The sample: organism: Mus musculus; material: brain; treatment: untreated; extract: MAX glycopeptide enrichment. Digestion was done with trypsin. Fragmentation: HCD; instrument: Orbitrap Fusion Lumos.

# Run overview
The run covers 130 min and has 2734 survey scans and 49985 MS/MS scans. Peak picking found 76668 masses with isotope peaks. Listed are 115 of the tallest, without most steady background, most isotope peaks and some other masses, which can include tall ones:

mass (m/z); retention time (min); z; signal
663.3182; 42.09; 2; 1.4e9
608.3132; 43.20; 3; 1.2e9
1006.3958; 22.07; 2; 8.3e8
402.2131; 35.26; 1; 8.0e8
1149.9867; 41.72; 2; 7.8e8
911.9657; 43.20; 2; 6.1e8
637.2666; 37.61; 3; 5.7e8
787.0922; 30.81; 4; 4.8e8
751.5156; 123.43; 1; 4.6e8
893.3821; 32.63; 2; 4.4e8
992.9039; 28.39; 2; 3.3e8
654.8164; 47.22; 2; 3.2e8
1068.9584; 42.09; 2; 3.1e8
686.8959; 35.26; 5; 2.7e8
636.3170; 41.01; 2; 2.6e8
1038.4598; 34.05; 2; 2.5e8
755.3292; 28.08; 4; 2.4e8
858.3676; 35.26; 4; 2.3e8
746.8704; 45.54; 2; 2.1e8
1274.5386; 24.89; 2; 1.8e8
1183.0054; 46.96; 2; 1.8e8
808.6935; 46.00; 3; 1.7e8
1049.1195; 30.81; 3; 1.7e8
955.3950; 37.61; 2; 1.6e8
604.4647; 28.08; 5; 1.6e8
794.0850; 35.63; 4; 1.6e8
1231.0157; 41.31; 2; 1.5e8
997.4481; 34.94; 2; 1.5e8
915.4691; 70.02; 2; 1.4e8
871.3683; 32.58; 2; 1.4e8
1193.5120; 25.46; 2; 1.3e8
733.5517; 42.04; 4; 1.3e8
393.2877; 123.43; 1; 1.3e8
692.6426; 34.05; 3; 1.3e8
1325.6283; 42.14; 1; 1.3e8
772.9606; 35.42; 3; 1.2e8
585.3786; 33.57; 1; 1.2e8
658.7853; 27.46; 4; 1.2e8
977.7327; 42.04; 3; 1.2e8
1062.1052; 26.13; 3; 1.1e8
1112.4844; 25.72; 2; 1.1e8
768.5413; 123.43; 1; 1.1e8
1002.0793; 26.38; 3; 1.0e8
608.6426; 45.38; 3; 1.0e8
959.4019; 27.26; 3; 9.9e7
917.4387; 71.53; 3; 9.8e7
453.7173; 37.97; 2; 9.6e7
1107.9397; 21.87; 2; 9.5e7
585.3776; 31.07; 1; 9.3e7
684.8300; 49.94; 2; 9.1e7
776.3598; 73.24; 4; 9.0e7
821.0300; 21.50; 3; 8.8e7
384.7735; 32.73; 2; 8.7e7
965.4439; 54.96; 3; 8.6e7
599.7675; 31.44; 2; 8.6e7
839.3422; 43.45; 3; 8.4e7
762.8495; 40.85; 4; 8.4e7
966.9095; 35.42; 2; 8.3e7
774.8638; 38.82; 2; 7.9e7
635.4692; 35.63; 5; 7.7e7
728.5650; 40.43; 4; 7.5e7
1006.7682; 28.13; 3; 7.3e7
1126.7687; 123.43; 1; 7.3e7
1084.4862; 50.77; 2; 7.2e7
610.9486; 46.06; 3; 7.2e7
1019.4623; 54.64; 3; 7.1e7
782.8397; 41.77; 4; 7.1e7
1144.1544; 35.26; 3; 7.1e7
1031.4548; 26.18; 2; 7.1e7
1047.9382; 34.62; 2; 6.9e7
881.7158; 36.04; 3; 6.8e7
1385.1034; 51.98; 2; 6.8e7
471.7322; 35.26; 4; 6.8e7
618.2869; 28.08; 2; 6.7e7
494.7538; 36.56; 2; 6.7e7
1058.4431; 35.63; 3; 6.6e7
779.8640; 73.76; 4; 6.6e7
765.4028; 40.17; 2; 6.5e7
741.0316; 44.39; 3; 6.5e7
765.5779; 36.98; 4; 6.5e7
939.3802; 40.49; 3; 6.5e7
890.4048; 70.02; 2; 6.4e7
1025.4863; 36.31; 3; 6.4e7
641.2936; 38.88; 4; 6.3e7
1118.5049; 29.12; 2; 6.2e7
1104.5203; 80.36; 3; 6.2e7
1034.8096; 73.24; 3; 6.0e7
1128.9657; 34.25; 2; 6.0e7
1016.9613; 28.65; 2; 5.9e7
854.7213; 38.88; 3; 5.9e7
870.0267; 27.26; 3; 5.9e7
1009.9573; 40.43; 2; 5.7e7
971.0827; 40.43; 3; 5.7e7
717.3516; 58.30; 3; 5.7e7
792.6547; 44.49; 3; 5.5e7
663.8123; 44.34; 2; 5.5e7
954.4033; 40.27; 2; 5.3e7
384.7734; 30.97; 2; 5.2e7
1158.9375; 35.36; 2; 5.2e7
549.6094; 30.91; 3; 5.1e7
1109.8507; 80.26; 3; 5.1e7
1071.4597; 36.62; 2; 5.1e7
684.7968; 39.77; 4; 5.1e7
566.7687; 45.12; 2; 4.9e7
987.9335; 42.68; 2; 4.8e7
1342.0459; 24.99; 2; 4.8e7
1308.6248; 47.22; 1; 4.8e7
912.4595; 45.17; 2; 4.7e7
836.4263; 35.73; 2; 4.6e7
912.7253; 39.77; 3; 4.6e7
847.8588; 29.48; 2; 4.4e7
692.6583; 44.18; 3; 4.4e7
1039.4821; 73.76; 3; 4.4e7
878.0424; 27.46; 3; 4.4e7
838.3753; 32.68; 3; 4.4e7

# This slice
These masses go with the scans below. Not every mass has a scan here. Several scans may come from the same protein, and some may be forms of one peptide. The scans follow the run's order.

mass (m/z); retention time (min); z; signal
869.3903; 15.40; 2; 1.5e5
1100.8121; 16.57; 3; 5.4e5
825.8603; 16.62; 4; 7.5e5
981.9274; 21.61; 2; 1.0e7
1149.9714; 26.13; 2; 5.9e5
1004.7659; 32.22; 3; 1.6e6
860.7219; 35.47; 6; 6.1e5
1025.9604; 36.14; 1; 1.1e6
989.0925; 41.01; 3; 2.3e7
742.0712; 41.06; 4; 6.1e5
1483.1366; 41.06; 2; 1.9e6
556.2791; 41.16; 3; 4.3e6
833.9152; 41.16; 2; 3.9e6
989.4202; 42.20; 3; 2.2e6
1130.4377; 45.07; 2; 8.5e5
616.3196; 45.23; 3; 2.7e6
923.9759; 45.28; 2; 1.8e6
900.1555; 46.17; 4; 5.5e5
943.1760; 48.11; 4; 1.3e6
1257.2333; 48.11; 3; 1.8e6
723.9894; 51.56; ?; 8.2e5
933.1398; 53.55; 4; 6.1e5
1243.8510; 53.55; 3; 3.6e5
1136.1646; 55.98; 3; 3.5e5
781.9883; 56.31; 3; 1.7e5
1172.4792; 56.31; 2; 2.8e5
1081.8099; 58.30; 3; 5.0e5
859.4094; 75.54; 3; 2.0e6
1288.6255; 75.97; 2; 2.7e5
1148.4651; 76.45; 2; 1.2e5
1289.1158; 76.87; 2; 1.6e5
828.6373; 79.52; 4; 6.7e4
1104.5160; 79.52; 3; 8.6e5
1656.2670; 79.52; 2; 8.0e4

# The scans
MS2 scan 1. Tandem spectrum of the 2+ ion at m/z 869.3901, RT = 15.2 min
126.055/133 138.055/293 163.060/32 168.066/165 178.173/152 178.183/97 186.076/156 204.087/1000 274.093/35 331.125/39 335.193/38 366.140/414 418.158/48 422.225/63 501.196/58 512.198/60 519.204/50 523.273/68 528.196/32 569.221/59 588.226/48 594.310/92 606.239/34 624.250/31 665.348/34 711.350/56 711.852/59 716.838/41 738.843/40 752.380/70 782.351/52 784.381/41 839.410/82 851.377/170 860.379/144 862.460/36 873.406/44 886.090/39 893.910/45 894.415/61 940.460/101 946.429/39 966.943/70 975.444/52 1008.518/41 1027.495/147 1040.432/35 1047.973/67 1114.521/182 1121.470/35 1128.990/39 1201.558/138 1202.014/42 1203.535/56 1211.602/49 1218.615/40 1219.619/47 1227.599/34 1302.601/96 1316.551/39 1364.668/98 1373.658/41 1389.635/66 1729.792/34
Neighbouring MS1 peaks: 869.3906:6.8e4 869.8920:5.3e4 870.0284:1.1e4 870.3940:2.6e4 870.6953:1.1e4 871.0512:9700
Proposed peptides:
  SSSSSTSSSTSSAATSSTK 99%
Peak annotations:
331.125  b4-H2O
335.193  y3
418.158  b5-H2O
422.225  y4
519.204  b6-H2O
523.273  y5
594.310  y6
606.239  b7-H2O
624.250  b7
665.348  y7
738.843  y16(2+)
752.380  y8
782.351  y17(2+)
839.410  y9
860.379  parent-H2O(2+)
940.460  y10
1027.495  y11
1114.521  y12
1201.558  y13
1302.601  y14
1316.551  b15
1389.635  y15

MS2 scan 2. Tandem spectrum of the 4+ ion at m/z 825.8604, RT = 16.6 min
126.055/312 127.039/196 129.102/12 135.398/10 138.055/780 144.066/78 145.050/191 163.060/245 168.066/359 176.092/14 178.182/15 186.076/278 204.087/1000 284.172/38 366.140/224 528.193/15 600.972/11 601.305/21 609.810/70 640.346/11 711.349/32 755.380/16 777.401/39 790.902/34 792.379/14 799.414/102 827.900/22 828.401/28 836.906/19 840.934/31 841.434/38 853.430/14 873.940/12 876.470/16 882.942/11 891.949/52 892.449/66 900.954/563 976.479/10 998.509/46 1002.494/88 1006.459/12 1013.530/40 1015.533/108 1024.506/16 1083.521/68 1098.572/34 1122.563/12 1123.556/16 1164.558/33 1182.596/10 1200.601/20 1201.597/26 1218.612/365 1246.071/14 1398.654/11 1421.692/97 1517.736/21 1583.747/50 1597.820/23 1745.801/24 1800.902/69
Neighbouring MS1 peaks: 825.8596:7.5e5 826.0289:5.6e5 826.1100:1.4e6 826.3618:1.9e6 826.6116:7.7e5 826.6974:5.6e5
Proposed peptides:
  VGN[Glycan:HexNAc2Hex8]NTVHVHQEVHK 90%
Peak annotations:
129.102  a2
138.055  ox HexNAc fragment
144.066  ox HexNAc fragment
168.066  ox HexNAc-2H2O
186.076  ox HexNAc-H2O
204.087  ox HexNAc
284.172  y2
366.140  ox HexHexNAc
528.193  ox Hex2HexNAc
600.972  Y1(3+)
601.305  Y1(3+) 13C
640.346  y5
777.401  y6
799.414  Y0(2+)
876.470  y7
900.954  Y1(2+)
1002.494  Y2(2+)
1013.530  y8
1083.521  Y3(2+)
1164.558  Y4(2+)
1597.820  Y0
1800.902  Y1

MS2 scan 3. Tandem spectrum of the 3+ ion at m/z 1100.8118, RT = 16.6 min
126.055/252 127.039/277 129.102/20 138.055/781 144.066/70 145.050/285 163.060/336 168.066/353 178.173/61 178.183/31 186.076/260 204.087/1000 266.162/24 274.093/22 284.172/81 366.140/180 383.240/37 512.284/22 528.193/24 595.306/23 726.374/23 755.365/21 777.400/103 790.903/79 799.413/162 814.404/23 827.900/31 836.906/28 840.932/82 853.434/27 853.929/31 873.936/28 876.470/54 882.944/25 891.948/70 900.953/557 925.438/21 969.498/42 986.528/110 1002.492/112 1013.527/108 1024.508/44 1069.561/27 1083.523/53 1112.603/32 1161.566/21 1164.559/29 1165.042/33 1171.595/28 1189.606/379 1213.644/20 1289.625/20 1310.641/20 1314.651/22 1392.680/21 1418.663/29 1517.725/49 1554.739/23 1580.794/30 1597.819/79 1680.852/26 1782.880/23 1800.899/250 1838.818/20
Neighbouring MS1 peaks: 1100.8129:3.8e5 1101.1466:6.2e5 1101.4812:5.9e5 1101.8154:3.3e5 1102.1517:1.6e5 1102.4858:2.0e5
Proposed peptides:
  VGN[Glycan:HexNAc2Hex8]NTVHVHQEVHK 90%
Peak annotations:
129.102  a2
138.055  ox HexNAc fragment
144.066  ox HexNAc fragment
168.066  ox HexNAc-2H2O
186.076  ox HexNAc-H2O
204.087  ox HexNAc
266.162  y2-H2O
284.172  y2
366.140  ox HexHexNAc
383.240  y3
512.284  y4
528.193  ox Hex2HexNAc
777.400  y6
799.413  Y0(2+)
876.470  y7
900.953  Y1(2+)
1002.492  Y2(2+)
1013.527  y8
1083.523  Y3(2+)
1112.603  y9
1213.644  y10
1314.651  b12
1597.819  Y0
1800.899  Y1

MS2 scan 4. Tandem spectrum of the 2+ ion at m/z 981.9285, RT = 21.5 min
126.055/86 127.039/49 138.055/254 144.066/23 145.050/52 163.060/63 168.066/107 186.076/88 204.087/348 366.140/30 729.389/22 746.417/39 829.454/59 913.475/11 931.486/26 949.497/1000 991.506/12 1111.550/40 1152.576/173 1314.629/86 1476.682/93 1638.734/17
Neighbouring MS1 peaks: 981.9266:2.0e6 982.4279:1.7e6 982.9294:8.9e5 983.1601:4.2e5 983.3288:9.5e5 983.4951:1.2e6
Proposed peptides: no peptide assigned

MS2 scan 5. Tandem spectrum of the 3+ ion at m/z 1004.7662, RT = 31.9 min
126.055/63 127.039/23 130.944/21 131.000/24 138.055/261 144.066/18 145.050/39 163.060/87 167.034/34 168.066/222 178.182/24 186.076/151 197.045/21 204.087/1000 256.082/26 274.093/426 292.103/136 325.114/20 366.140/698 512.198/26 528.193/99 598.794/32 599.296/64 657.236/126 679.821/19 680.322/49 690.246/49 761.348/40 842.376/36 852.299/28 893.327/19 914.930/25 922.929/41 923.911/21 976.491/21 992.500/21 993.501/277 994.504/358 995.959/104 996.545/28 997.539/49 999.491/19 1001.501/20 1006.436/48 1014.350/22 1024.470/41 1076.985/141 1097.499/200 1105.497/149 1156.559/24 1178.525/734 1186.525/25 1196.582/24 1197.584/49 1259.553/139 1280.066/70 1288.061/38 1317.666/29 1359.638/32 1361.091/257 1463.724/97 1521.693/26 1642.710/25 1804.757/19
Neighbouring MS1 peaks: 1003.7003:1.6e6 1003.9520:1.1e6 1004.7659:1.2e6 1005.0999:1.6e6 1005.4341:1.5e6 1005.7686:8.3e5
Proposed peptides: unassigned

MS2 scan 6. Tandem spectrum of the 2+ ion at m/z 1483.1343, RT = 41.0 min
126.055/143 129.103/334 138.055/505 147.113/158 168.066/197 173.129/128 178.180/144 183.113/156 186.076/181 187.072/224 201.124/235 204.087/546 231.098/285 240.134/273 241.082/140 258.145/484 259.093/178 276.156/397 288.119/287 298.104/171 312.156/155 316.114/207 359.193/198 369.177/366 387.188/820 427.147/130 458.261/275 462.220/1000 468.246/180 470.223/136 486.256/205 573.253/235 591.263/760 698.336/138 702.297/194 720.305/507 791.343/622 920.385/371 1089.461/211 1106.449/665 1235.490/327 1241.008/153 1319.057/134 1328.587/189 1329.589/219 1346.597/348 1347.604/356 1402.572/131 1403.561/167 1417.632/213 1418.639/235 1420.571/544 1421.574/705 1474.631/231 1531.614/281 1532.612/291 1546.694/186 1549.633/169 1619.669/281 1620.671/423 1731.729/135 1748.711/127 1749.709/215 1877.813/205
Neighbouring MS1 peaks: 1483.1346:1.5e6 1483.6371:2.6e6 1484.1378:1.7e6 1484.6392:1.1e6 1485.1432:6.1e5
Proposed peptides:
  VTEGVTEEEDKEAQGQEGEEAEEGEEK 99%
Peak annotations:
129.103  y1-H2O
147.113  y1
173.129  a2
183.113  b2-H2O
187.072  internal-EG
201.124  b2
231.098  internal-TE
241.082  internal-EE-H2O
258.145  y2-H2O
259.093  internal-EE
276.156  y2
288.119  internal-TEG
298.104  internal-EGE-H2O
312.156  b3-H2O
316.114  internal-EGE
359.193  a4
369.177  b4-H2O
387.188  b4
458.261  a5
462.220  y4
468.246  b5-H2O
486.256  b5
573.253  y5-H2O
591.263  y5
698.336  b7-H2O
702.297  y6-H2O
720.305  y6
791.343  y7
920.385  y8
1089.461  b10
1106.449  y10
1235.490  y11
1328.587  b12-H2O
1329.589  b12-H2O 13C
1346.597  b12
1347.604  b12 13C
1402.572  y13-H2O
1417.632  b13
1418.639  b13 13C
1420.571  y13
1421.574  y13 13C
1474.631  parent-NH3(2+)
1531.614  y14-NH3
1532.612  y14-NH3 13C
1619.669  y15
1620.671  y15 13C
1748.711  y16
1749.709  y16 13C

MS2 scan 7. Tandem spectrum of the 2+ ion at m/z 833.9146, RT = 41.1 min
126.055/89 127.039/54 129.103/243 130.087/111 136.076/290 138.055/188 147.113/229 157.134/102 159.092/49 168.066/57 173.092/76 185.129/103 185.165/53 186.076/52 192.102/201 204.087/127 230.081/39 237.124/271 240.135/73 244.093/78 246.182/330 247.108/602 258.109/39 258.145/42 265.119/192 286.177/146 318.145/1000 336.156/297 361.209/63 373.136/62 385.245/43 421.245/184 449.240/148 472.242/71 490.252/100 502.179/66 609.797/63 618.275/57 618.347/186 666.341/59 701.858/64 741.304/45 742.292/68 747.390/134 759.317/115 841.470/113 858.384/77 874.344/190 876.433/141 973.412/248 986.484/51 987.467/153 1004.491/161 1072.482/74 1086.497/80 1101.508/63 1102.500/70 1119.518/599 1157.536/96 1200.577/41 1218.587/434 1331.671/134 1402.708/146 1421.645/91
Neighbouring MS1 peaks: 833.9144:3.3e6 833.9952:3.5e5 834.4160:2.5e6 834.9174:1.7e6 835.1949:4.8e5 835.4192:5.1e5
Proposed peptides:
  YTALVDQEEKEDVK 99%
Peak annotations:
129.103  y1-H2O
130.087  y1-NH3
136.076  imm. Y
147.113  y1
157.134  internal-AL-CO
173.092  internal-TA
185.129  internal-AL
237.124  a2
240.135  internal-EK-H2O
244.093  internal-DQ
246.182  y2
247.108  b2-H2O
258.109  internal-QE
258.145  internal-EK
265.119  b2
286.177  internal-TAL
318.145  b3-H2O
336.156  b3
361.209  y3
373.136  internal-DQE
385.245  internal-TALV
421.245  a4
449.240  b4
472.242  y4-H2O
490.252  y4
502.179  internal-DQEE
609.797  y10(2+)
618.347  y5
666.341  y11(2+)
701.858  y12(2+)
747.390  y6
876.433  y7
986.484  y8-H2O
987.467  y8-NH3
1004.491  y8
1101.508  y9-H2O
1102.500  y9-NH3
1119.518  y9
1200.577  y10-H2O
1218.587  y10
1331.671  y11
1402.708  y12
1421.645  b12

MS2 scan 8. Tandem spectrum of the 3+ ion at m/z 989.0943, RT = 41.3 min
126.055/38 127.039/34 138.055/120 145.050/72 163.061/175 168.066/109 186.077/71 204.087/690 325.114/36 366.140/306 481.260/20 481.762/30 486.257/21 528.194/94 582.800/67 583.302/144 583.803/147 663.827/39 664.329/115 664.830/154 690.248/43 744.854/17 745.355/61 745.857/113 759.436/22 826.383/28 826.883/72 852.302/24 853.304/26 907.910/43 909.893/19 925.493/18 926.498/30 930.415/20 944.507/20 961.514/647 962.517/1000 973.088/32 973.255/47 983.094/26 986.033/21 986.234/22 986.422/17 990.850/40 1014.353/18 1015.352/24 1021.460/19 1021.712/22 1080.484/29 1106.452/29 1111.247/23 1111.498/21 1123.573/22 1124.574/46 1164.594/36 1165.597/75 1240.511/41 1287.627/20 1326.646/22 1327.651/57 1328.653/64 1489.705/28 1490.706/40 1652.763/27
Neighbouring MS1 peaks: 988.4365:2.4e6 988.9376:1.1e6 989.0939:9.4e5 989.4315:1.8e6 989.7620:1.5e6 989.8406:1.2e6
Proposed peptides:
  VTEGVTEEEDKEAQGQEGEEAEEGEEK 60%
  something unlisted 40%
Peak annotations:
486.257  b5
930.415  b17(2+)
983.094  parent-H2O(3+)
1106.452  y10
1240.511  y22(2+)

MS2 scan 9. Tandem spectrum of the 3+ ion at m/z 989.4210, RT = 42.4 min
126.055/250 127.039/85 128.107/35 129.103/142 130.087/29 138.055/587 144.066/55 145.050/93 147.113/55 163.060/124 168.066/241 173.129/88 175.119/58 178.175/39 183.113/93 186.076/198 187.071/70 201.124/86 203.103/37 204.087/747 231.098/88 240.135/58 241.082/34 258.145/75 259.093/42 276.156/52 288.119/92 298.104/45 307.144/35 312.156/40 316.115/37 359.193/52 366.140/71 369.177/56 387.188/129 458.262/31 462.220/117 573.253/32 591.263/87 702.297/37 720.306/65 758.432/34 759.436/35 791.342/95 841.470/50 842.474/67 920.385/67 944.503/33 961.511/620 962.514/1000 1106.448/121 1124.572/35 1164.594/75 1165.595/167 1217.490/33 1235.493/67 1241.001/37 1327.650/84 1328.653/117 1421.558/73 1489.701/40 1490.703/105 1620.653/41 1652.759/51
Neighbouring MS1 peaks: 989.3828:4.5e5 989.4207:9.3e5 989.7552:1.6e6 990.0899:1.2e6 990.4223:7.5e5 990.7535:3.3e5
Relative to scan 6, this peptide measures about 0.99 Da heavier. The peaks in common include scan 6's y2, y4, y5, y6, y7, y8, y10 and y11. Shifted by that mass: that scan's y13 to 1421.558, y15 to 1620.653.
Proposed peptides:
  VTEGVTEEEDKEAQGQ[Deamidated]EGEEAEEGEEK 90%
  VTEGVTEEEDKEAQ[Deamidated]GQEGEEAEEGEEK 5%
The site of the modification is ambiguous.
Peak annotations for the leading candidate:
129.103  y1-H2O
130.087  y1-NH3
147.113  y1
173.129  a2
183.113  b2-H2O
201.124  b2
203.103  y3(2+)
258.145  y2-H2O
276.156  y2
288.119  internal-TEG
298.104  internal-GQ[Deamidated]E-H2O
312.156  b3-H2O
316.115  internal-GQ[Deamidated]E
359.193  a4
369.177  b4-H2O
387.188  b4
462.220  y4
573.253  y5-H2O
591.263  y5
702.297  y6-H2O
720.306  y6
791.342  y7
920.385  y8
1106.448  y10
1217.490  y11-H2O
1235.493  y11
1241.001  y22(2+)
1421.558  y13
1620.653  y15

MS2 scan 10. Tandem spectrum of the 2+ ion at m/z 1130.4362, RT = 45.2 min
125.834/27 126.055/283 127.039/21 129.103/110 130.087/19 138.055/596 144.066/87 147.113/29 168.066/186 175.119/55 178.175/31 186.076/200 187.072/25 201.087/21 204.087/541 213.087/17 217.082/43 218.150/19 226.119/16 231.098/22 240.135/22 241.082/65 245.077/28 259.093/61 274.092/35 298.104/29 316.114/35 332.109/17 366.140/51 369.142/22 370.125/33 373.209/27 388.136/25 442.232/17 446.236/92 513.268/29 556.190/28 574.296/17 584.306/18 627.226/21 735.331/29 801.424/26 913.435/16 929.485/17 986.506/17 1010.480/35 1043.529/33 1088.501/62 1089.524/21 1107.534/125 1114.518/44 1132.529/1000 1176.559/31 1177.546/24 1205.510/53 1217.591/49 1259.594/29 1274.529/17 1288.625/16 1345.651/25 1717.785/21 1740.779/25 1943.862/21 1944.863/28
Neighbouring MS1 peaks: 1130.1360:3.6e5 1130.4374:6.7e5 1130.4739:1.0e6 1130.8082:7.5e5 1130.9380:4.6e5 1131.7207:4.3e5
Proposed peptides:
  EEEEGAAATS[Phospho]PPAEEAAS[Phospho]PEK 80%
  something unlisted 20%
Peak annotations:
129.103  y1-H2O
130.087  y1-NH3
147.113  y1
231.098  a2
241.082  b2-H2O
259.093  b2
370.125  b3-H2O
373.209  y3
388.136  b3
442.232  y4-H3PO4
513.268  y5-H3PO4
556.190  b5-H2O
584.306  y6-H3PO4
627.226  b6-H2O
913.435  y9-H3PO4
1010.480  y10-H3PO4
1107.534  y11-H3PO4
1205.510  y11
1274.529  y12-H3PO4

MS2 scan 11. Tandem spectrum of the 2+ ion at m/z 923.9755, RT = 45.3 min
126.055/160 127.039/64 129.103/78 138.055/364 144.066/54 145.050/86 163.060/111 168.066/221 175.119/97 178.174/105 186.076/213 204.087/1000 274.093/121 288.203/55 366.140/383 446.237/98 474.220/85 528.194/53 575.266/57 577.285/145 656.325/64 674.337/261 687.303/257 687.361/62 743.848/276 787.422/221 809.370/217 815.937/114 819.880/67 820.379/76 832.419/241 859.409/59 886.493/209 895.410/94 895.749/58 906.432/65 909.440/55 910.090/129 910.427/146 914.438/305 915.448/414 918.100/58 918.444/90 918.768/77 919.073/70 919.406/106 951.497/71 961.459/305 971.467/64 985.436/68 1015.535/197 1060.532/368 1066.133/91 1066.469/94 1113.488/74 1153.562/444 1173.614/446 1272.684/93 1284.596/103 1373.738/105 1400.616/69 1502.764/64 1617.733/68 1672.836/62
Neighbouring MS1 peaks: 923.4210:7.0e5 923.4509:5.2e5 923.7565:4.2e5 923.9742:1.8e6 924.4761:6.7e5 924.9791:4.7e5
Proposed peptides:
  SEKETVIVEGQTEEIR 99%
Peak annotations:
175.119  y1
288.203  y2
474.220  b4
575.266  b5
656.325  b6-H2O
674.337  b6
687.361  y12(2+)
787.422  b7
815.937  y14(2+)
832.419  y7
886.493  b8
961.459  y8
1015.535  b9
1060.532  y9
1173.614  y10
1272.684  y11
1373.738  y12
1502.764  y13
1672.836  b15

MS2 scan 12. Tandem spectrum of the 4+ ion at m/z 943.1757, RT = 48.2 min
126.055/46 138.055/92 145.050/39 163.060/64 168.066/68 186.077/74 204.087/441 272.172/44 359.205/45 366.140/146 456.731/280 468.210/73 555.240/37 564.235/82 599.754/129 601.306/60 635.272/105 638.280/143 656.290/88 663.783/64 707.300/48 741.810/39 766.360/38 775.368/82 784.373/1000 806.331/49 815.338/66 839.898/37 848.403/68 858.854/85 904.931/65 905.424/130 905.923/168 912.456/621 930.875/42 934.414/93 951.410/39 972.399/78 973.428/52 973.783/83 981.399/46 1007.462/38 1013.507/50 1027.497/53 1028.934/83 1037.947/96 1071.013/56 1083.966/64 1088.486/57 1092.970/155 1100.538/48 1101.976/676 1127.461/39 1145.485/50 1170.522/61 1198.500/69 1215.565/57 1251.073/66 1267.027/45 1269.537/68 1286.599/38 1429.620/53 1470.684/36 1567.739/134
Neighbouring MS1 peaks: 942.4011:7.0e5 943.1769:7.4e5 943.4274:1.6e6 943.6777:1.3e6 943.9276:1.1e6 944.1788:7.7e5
Proposed peptides:
  EGAHTSGASEEAAAGSSESGSTLQPPSADSTPDVNQSPR 99%
Peak annotations:
272.172  y2
359.205  y3
456.731  y8(2+)
468.210  internal-PPSAD
555.240  internal-PPSADS
564.235  b12(2+)
599.754  b13(2+)
601.306  y5
635.272  b14(2+)
663.783  b15(2+)
707.300  b16(2+)
741.810  b17-H2O(2+)
775.368  y15-H2O(2+)
784.373  y15(2+)
806.331  b18-H2O(2+)
815.338  b18(2+)
848.403  y16(2+)
858.854  b19(2+)
912.456  y8
930.875  b21(2+)
972.399  b22-H2O(2+)
981.399  b22(2+)
1013.507  y9
1027.497  y20(2+)
1028.934  b23-H2O(2+)
1037.947  b23(2+)
1071.013  y21(2+)
1092.970  b24-H2O(2+)
1100.538  y10
1101.976  b24(2+)
1127.461  b12
1198.500  b13
1215.565  y11
1251.073  y25(2+)
1269.537  b14
1286.599  y12
1429.620  b31(2+)
1470.684  y14
1567.739  y15

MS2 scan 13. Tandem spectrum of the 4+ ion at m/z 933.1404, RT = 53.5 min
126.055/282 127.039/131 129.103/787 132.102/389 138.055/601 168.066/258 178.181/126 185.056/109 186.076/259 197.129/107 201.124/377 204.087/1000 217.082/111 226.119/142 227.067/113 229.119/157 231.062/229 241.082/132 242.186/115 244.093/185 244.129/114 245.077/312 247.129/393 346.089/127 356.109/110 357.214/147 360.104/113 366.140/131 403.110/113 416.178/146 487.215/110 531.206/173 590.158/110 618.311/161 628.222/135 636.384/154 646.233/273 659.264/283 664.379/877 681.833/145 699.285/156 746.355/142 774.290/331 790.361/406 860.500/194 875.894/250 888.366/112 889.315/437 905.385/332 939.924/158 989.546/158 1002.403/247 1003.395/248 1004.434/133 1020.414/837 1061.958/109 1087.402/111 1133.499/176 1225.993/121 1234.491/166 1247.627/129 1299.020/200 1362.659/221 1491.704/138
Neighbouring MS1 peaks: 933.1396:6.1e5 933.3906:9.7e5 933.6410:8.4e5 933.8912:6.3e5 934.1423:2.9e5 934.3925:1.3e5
Proposed peptides:
  LKDLGHPVEEEDESGDQEDDDDEIDDGDKDQDI 98%
Peak annotations:
132.102  y1
197.129  internal-PV
217.082  internal-ES
227.067  internal-ED-H2O
229.119  y2-H2O
231.062  internal-DD
242.186  b2
244.093  internal-DQ
244.129  internal-KD
245.077  internal-ED
247.129  y2
346.089  internal-DDD
357.214  b3
360.104  internal-EDD
403.110  internal-DDGD
416.178  internal-DGDK
487.215  internal-DKDQ
618.311  y5
636.384  a6
664.379  b6
681.833  b12(2+)
699.285  internal-PVEEED
746.355  b13(2+)
790.361  y7
860.500  b8
875.894  b16(2+)
888.366  y8-NH3
905.385  y8
939.924  b17(2+)
989.546  b9
1002.403  y9-H2O
1003.395  y9-NH3
1020.414  y9
1061.958  b19(2+)
1133.499  y10
1225.993  b22-NH3(2+)
1234.491  b22(2+)
1247.627  b11
1299.020  b23(2+)
1362.659  b12
1491.704  b13

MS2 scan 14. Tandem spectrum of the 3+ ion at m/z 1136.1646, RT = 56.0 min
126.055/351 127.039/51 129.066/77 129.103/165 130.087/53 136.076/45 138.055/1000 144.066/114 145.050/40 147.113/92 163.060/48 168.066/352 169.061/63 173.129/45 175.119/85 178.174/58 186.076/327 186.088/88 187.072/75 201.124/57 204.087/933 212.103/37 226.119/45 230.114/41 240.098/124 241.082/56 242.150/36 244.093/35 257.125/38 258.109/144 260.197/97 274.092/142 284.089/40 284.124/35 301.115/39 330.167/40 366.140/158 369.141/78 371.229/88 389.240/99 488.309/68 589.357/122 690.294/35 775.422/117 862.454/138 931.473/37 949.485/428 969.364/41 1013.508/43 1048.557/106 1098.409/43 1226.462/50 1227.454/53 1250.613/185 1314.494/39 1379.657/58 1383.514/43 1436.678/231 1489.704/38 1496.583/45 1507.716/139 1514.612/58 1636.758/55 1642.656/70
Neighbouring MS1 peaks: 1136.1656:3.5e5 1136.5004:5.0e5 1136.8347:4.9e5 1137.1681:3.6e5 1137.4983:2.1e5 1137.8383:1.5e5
Proposed peptides:
  GQDNQDSSHQ[Deamidated]ESSLQQEAGEDSVSSGETVELK 70%
  GQDN[Deamidated]QDSSHQESSLQQEAGEDSVSSGETVELK 15%
  GQDNQ[Deamidated]DSSHQESSLQQEAGEDSVSSGETVELK 10%
The site of the modification is ambiguous.
Peak annotations for the leading candidate:
129.103  y1-H2O
130.087  y1-NH3
147.113  y1
169.061  b2-NH3
186.088  b2
240.098  internal-EAG-H2O
258.109  internal-EAG
260.197  y2
284.089  b3-NH3
301.115  b3
330.167  internal-ETV
371.229  y3-H2O
389.240  y3
488.309  y4
589.357  y5
775.422  y7
862.454  y8
931.473  y9-H2O
949.485  y9
969.364  b9
1048.557  y10
1098.409  b10
1227.454  b11
1250.613  y12
1314.494  b12
1379.657  y13
1383.514  b13-H2O
1436.678  y14
1489.704  y15-H2O
1496.583  b14-H2O
1507.716  y15
1514.612  b14
1636.758  y16
1642.656  b15

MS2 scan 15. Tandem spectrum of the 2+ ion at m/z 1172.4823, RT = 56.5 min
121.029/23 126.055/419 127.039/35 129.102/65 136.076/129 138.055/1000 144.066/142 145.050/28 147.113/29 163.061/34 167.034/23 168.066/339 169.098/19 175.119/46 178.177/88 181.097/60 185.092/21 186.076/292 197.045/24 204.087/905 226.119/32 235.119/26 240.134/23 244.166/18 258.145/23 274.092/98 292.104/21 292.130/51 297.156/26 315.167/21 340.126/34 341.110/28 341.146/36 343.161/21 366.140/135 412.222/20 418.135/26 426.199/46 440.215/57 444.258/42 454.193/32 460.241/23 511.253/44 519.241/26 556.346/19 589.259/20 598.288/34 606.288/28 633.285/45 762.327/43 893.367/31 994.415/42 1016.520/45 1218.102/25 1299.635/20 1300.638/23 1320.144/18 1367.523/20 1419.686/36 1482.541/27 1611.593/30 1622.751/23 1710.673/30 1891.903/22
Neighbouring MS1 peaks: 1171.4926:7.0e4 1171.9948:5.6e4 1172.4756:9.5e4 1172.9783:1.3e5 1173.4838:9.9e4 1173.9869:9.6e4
Proposed peptides:
  YQGDGIVEDDEETMENNEEK 90%
Peak annotations:
129.102  y1-H2O
136.076  imm. Y
147.113  y1
258.145  y2-H2O
292.130  b2
519.241  y4
633.285  y5
762.327  y6
893.367  y7
994.415  y8
1367.523  y11
1482.541  y12
1611.593  y13
1710.673  y14

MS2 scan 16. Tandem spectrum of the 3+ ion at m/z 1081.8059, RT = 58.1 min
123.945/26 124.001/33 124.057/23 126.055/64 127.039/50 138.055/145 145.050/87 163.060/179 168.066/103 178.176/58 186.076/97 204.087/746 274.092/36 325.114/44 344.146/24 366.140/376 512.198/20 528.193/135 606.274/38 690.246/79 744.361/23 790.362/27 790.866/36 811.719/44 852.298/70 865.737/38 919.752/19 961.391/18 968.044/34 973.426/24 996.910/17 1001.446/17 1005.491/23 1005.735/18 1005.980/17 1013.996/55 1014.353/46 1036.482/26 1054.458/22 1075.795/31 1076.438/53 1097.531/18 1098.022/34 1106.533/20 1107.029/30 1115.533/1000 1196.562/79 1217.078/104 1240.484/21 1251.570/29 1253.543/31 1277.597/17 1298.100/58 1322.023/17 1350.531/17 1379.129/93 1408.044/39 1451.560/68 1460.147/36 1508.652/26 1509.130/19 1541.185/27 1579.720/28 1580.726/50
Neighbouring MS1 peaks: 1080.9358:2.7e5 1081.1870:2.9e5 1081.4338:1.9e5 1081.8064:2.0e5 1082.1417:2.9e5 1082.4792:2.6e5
Proposed peptides:
  ETTYMEQSHEELGEAGEASQTETVSEENK 60%
  something unlisted 40%
Peak annotations:
606.274  y5
790.362  y15(2+)
790.866  y15(2+) 13C
961.391  b17(2+)
996.910  b18(2+)
1036.482  y9
1075.795  parent-H2O(3+)
1251.570  y11
1579.720  y15
1580.726  y15 13C

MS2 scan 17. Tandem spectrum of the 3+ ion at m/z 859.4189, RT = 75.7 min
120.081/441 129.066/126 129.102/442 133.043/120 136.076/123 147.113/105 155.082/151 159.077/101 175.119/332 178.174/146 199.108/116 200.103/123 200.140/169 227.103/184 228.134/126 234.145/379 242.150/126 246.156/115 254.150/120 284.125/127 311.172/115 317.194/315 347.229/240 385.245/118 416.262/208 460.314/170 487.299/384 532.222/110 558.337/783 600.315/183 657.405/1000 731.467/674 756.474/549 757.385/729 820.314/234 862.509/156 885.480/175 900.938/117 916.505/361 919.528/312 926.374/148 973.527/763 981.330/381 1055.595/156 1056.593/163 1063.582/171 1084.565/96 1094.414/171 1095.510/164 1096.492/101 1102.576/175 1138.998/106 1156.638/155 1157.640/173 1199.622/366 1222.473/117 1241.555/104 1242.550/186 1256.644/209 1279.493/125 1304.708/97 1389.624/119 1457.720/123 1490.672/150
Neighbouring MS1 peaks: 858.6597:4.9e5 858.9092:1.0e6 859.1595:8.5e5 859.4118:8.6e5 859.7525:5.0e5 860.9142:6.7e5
Proposed peptides:
  GAASSTDSLDTLSNGPEGC[Carbamidomethyl]VVAAVAAR 99%
Peak annotations:
129.066  b2
133.043  imm. C(cam)
155.082  internal-GP
159.077  internal-AS
175.119  y1
199.108  internal-PE-CO
200.103  b3
227.103  internal-PE
242.150  internal-VAA
246.156  y2
284.125  internal-GPE
317.194  y3
416.262  y4
487.299  y5
558.337  y6
600.315  y12(2+)
657.405  y7
756.474  y8
916.505  y9
973.527  y10
1084.565  y11-H2O
1102.576  y11
1199.622  y12
1256.644  y13
1457.720  y15
Probably co-isolated: EGSSHNWQHITDQIGMFC[Carbamidomethyl]FTGLKPEQVER, 4+, precursor 858.66. Ions: y6 757.385, y7 885.480, b8 926.374, y10 1156.638

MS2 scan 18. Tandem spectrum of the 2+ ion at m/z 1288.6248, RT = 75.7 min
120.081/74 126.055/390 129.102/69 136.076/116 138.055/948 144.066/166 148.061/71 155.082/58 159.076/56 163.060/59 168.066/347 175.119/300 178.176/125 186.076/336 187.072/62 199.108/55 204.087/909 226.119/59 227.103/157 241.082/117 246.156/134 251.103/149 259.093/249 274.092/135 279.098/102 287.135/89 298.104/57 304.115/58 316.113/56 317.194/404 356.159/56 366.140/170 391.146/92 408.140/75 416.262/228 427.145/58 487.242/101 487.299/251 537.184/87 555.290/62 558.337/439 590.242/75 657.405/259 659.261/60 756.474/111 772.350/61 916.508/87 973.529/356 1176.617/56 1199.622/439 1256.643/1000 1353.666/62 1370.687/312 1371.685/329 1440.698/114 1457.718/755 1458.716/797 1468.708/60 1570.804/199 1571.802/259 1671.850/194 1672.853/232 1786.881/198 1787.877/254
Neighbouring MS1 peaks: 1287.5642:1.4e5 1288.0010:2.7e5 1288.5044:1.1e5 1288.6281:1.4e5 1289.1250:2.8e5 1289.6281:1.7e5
Same neutral mass as scan 17, at another charge and at about the same time. The peaks in common include that scan's y6, y7, y8, y9, y10, y12, y13 and y15.
Proposed peptides:
  GAASSTDSLDTLSNGPEGC[Carbamidomethyl]VVAAVAAR 99%
Peak annotations:
155.082  internal-GP
159.076  internal-AS
175.119  y1
187.072  internal-EG
199.108  internal-PE-CO
227.103  internal-PE
246.156  y2
287.135  b4
304.115  internal-STD
317.194  y3
356.159  b5-H2O
391.146  internal-SSTD
416.262  y4
487.299  y5
558.337  y6
590.242  b7
657.405  y7
659.261  b8-H2O
756.474  y8
772.350  b9-H2O
916.508  y9
973.529  y10
1199.622  y12
1256.643  y13
1353.666  y14-NH3
1370.687  y14
1371.685  y14 13C
1440.698  y15-NH3
1457.718  y15
1458.716  y15 13C
1570.804  y16
1571.802  y16 13C
1671.850  y17
1672.853  y17 13C
1786.881  y18
1787.877  y18 13C

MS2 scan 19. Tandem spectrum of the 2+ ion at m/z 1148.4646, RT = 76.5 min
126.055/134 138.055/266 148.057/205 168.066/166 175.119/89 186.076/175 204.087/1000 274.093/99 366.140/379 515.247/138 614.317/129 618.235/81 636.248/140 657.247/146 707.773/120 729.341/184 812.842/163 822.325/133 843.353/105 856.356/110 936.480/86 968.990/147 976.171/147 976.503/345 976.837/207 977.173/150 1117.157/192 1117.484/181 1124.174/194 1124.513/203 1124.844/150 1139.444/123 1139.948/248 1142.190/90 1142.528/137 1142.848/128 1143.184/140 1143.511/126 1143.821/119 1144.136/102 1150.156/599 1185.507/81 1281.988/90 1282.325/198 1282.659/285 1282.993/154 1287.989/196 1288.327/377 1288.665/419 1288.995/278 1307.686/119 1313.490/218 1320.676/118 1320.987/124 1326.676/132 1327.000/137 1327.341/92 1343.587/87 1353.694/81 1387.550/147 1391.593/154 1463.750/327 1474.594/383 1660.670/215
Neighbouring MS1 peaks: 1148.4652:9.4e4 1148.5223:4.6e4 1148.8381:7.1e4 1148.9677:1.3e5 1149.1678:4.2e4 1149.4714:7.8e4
Proposed peptides:
  SGMSSWWSSDDNLDSDSTYR 90%
Peak annotations:
175.119  y1
618.235  b6-H2O
636.248  b6
822.325  b7
843.353  y7
1139.444  parent-H2O(2+)
1139.948  parent-NH3(2+)
1185.507  y10
1387.550  y12
1474.594  y13
1660.670  y14

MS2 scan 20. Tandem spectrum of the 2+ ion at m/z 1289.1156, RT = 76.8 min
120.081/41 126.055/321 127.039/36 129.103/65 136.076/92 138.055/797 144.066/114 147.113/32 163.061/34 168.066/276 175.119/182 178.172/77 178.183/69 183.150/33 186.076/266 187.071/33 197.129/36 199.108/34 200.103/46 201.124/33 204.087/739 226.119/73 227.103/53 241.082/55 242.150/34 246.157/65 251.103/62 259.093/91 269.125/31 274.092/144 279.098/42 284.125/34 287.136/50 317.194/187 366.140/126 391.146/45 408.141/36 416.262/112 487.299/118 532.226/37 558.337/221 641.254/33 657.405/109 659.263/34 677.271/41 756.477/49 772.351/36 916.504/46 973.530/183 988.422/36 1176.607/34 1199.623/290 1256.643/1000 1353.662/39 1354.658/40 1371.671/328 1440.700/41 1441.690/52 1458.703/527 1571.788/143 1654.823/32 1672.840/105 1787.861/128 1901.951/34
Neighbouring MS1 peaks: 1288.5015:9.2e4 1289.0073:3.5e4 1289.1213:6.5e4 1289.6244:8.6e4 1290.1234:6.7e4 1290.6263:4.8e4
Compared with scan 18, the neutral mass is about 0.98 Da heavier. Shared peaks include scan 18's y5, y6, y7, y8, y9, y10, y12 and y13. Shifted by that mass: that scan's y14 to 1371.671, y15 to 1458.703, y16 to 1571.788, y17 to 1672.840, y18 to 1787.861.
Proposed peptides:
  GAASSTDSLDTLSN[Deamidated]GPEGC[Carbamidomethyl]VVAAVAAR 99%
Peak annotations:
175.119  y1
187.071  internal-EG
199.108  internal-PE-CO
200.103  b3
201.124  internal-SL
227.103  internal-PE
242.150  internal-VAA
246.157  y2
269.125  b4-H2O
284.125  internal-GPE
287.136  b4
317.194  y3
391.146  internal-SSTD
416.262  y4
487.299  y5
558.337  y6
657.405  y7
659.263  b8-H2O
677.271  b8
756.477  y8
772.351  b9-H2O
916.504  y9
973.530  y10
988.422  b11-H2O
1199.623  y12
1256.643  y13
1353.662  y14-H2O
1354.658  y14-H2O 13C
1371.671  y14
1440.700  y15-H2O
1458.703  y15
1571.788  y16
1654.823  y17-H2O
1672.840  y17
1787.861  y18

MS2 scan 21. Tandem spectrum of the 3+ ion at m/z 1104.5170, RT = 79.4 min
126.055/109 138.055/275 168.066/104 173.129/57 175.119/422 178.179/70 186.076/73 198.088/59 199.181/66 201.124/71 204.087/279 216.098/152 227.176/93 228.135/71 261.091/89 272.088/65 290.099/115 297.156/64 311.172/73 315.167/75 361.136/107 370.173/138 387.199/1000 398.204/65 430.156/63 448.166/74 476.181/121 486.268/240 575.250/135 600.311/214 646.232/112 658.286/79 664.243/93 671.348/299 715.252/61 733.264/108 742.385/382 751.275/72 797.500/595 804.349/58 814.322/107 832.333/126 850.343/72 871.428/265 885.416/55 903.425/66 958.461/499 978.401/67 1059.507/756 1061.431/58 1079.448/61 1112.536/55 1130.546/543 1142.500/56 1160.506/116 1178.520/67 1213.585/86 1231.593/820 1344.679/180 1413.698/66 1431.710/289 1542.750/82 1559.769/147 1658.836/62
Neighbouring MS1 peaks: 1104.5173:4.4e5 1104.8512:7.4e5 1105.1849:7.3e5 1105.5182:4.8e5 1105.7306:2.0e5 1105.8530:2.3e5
Proposed peptides:
  SSDASSESVQTVSQMEVQSLTATSEAANVPDR 99%
Peak annotations:
173.129  internal-TV-CO
175.119  y1
198.088  internal-SQ-H2O
201.124  internal-TV
216.098  internal-SQ
228.135  internal-VQ
261.091  internal-ME
272.088  b3-H2O
290.099  b3
297.156  internal-SVQ-H2O
311.172  internal-NVP
315.167  internal-SVQ
361.136  b4
370.173  y3-NH3
387.199  y3
430.156  b5-H2O
448.166  b5
476.181  internal-SQME
486.268  y4
600.311  y5
646.232  b7-H2O
664.243  b7
671.348  y6
733.264  b8-H2O
742.385  y7
751.275  b8
832.333  b9-H2O
850.343  b9
871.428  y8
958.461  y9
978.401  b10
1059.507  y10
1061.431  b11-H2O
1079.448  b11
1112.536  y11-H2O
1130.546  y11
1160.506  b12-H2O
1178.520  b12
1213.585  y12-H2O
1231.593  y12
1344.679  y13
1413.698  y14-H2O
1431.710  y14
1542.750  y15-NH3
1559.769  y15
1658.836  y16

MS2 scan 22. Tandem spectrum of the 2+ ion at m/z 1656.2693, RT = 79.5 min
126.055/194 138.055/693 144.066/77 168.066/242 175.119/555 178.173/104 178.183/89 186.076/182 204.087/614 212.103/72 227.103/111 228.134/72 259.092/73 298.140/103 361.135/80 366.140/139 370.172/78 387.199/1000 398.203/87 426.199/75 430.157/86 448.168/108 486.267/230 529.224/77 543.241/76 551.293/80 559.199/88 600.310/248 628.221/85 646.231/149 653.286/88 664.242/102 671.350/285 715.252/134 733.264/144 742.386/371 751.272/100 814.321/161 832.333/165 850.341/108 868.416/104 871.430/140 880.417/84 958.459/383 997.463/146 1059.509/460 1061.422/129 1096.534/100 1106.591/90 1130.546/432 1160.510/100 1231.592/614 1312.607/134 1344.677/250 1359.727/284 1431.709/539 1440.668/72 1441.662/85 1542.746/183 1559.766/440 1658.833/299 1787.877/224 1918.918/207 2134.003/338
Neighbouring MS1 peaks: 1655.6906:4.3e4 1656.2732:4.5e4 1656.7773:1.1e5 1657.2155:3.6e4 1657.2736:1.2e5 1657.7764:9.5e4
The same neutral mass as scan 21, at another charge and at about the same time. Recurring here: that scan's y9, y10, y11, y12, y13, y14, y15 and y16.
Proposed peptides:
  SSDASSESVQTVSQMEVQSLTATSEAANVPDR 99%
Peak annotations:
175.119  y1
228.134  internal-VQ
361.135  b4
370.172  y3-NH3
387.199  y3
426.199  internal-NVPD
430.157  b5-H2O
448.168  b5
486.267  y4
600.310  y5
646.231  b7-H2O
664.242  b7
671.350  y6
733.264  b8-H2O
742.386  y7
751.272  b8
832.333  b9-H2O
850.341  b9
871.430  y8
958.459  y9
1059.509  y10
1130.546  y11
1160.510  b12-H2O
1231.592  y12
1344.677  y13
1431.709  y14
1542.746  y15-NH3
1559.766  y15
1658.833  y16
1787.877  y17
1918.918  y18
2134.003  y20

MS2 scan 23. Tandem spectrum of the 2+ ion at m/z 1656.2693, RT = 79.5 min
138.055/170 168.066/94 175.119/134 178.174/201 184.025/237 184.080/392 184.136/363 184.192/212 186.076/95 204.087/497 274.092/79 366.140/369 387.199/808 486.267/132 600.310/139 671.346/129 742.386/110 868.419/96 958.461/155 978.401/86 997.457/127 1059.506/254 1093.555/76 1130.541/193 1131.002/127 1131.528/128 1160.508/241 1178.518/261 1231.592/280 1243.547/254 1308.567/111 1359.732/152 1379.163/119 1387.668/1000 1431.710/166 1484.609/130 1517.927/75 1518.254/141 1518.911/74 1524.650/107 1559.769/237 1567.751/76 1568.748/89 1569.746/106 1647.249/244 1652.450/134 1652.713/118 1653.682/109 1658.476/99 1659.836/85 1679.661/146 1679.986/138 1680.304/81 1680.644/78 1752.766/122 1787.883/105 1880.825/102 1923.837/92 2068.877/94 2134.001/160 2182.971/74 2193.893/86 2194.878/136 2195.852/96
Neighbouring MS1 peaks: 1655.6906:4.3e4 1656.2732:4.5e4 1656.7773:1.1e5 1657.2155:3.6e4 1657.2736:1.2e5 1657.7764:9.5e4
The same precursor as scan 22 and at about the same time. Recurring here: that scan's y9, y10, y11, y12, y14, y15, y17 and y20.
Proposed peptides:
  SSDASSESVQTVSQMEVQSLTATSEAANVPDR 99%
Peak annotations:
175.119  y1
387.199  y3
486.267  y4
600.310  y5
671.346  y6
742.386  y7
958.461  y9
978.401  b10
1059.506  y10
1130.541  y11
1160.508  b12-H2O
1178.518  b12
1231.592  y12
1431.710  y14
1524.650  b15
1559.769  y15
1647.249  parent-H2O(2+)
1653.682  b16
1752.766  b17
1787.883  y17
1880.825  b18
2134.001  y20

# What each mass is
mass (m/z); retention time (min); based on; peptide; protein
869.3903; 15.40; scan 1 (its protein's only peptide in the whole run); SSSSSTSSSTSSAATSSTK; Olig2 (rests on one peptide)
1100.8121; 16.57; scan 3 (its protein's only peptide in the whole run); VGN[Glycan:HexNAc2Hex8]NTVHVHQEVHK; Dkk3 (rests on one peptide)
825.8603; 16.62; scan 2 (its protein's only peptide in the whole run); VGN[Glycan:HexNAc2Hex8]NTVHVHQEVHK; Dkk3 (rests on one peptide)
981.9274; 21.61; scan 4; not assigned; -
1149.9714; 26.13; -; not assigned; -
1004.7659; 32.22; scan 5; not assigned; -
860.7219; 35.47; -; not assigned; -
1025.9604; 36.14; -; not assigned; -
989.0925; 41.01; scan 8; VTEGVTEEEDKEAQGQEGEEAEEGEEK (uncertain); Nefh, if the peptide is right
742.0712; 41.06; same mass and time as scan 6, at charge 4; VTEGVTEEEDKEAQGQEGEEAEEGEEK; Nefh
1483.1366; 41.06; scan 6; VTEGVTEEEDKEAQGQEGEEAEEGEEK; Nefh
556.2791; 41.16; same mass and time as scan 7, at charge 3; YTALVDQEEKEDVK; Atp5pd
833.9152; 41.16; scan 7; YTALVDQEEKEDVK; Atp5pd
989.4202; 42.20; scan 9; VTEGVTEEEDKEAQGQ[Deamidated]EGEEAEEGEEK (site uncertain); Nefh
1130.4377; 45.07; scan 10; EEEEGAAATS[Phospho]PPAEEAAS[Phospho]PEK (uncertain); Nefh, if the peptide is right
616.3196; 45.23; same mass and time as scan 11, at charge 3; SEKETVIVEGQTEEIR; Nefh
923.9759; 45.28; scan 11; SEKETVIVEGQTEEIR; Nefh
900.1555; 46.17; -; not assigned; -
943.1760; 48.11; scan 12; EGAHTSGASEEAAAGSSESGSTLQPPSADSTPDVNQSPR; Madd
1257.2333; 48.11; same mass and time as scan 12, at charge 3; EGAHTSGASEEAAAGSSESGSTLQPPSADSTPDVNQSPR; Madd
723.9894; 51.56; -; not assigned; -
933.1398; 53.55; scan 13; LKDLGHPVEEEDESGDQEDDDDEIDDGDKDQDI; Uso1
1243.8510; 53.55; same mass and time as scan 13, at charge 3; LKDLGHPVEEEDESGDQEDDDDEIDDGDKDQDI; Uso1
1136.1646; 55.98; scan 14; GQDNQDSSHQ[Deamidated]ESSLQQEAGEDSVSSGETVELK (site uncertain); Oxr1
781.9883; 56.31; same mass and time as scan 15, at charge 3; YQGDGIVEDDEETMENNEEK; Bclaf1
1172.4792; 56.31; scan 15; YQGDGIVEDDEETMENNEEK; Bclaf1
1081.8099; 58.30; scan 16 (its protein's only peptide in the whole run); ETTYMEQSHEELGEAGEASQTETVSEENK (uncertain); Osbpl8, if the peptide is right (rests on one peptide)
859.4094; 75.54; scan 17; GAASSTDSLDTLSNGPEGC[Carbamidomethyl]VVAAVAAR; Nefh
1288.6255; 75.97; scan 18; GAASSTDSLDTLSNGPEGC[Carbamidomethyl]VVAAVAAR; Nefh
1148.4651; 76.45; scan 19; SGMSSWWSSDDNLDSDSTYR; Dlgap2
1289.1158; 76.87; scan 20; GAASSTDSLDTLSN[Deamidated]GPEGC[Carbamidomethyl]VVAAVAAR; Nefh
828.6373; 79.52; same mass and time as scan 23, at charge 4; SSDASSESVQTVSQMEVQSLTATSEAANVPDR; Oxr1
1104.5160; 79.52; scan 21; SSDASSESVQTVSQMEVQSLTATSEAANVPDR; Oxr1
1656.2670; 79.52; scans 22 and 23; SSDASSESVQTVSQMEVQSLTATSEAANVPDR; Oxr1

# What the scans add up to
- Scans 6, 9, 11, 17, 18 and 20: 3 peptides of Neurofilament heavy polypeptide (Nefh, P19246). These scans cover residues 67-93 and 448-490 of its 1090 residues. Scans 8 and 10 may belong here too.
- Scans 14, 21, 22 and 23: 2 peptides of Oxidation resistance protein 1 (Oxr1, Q4KMM3). These scans cover residues 362-393 and 439-470 of its 866 residues.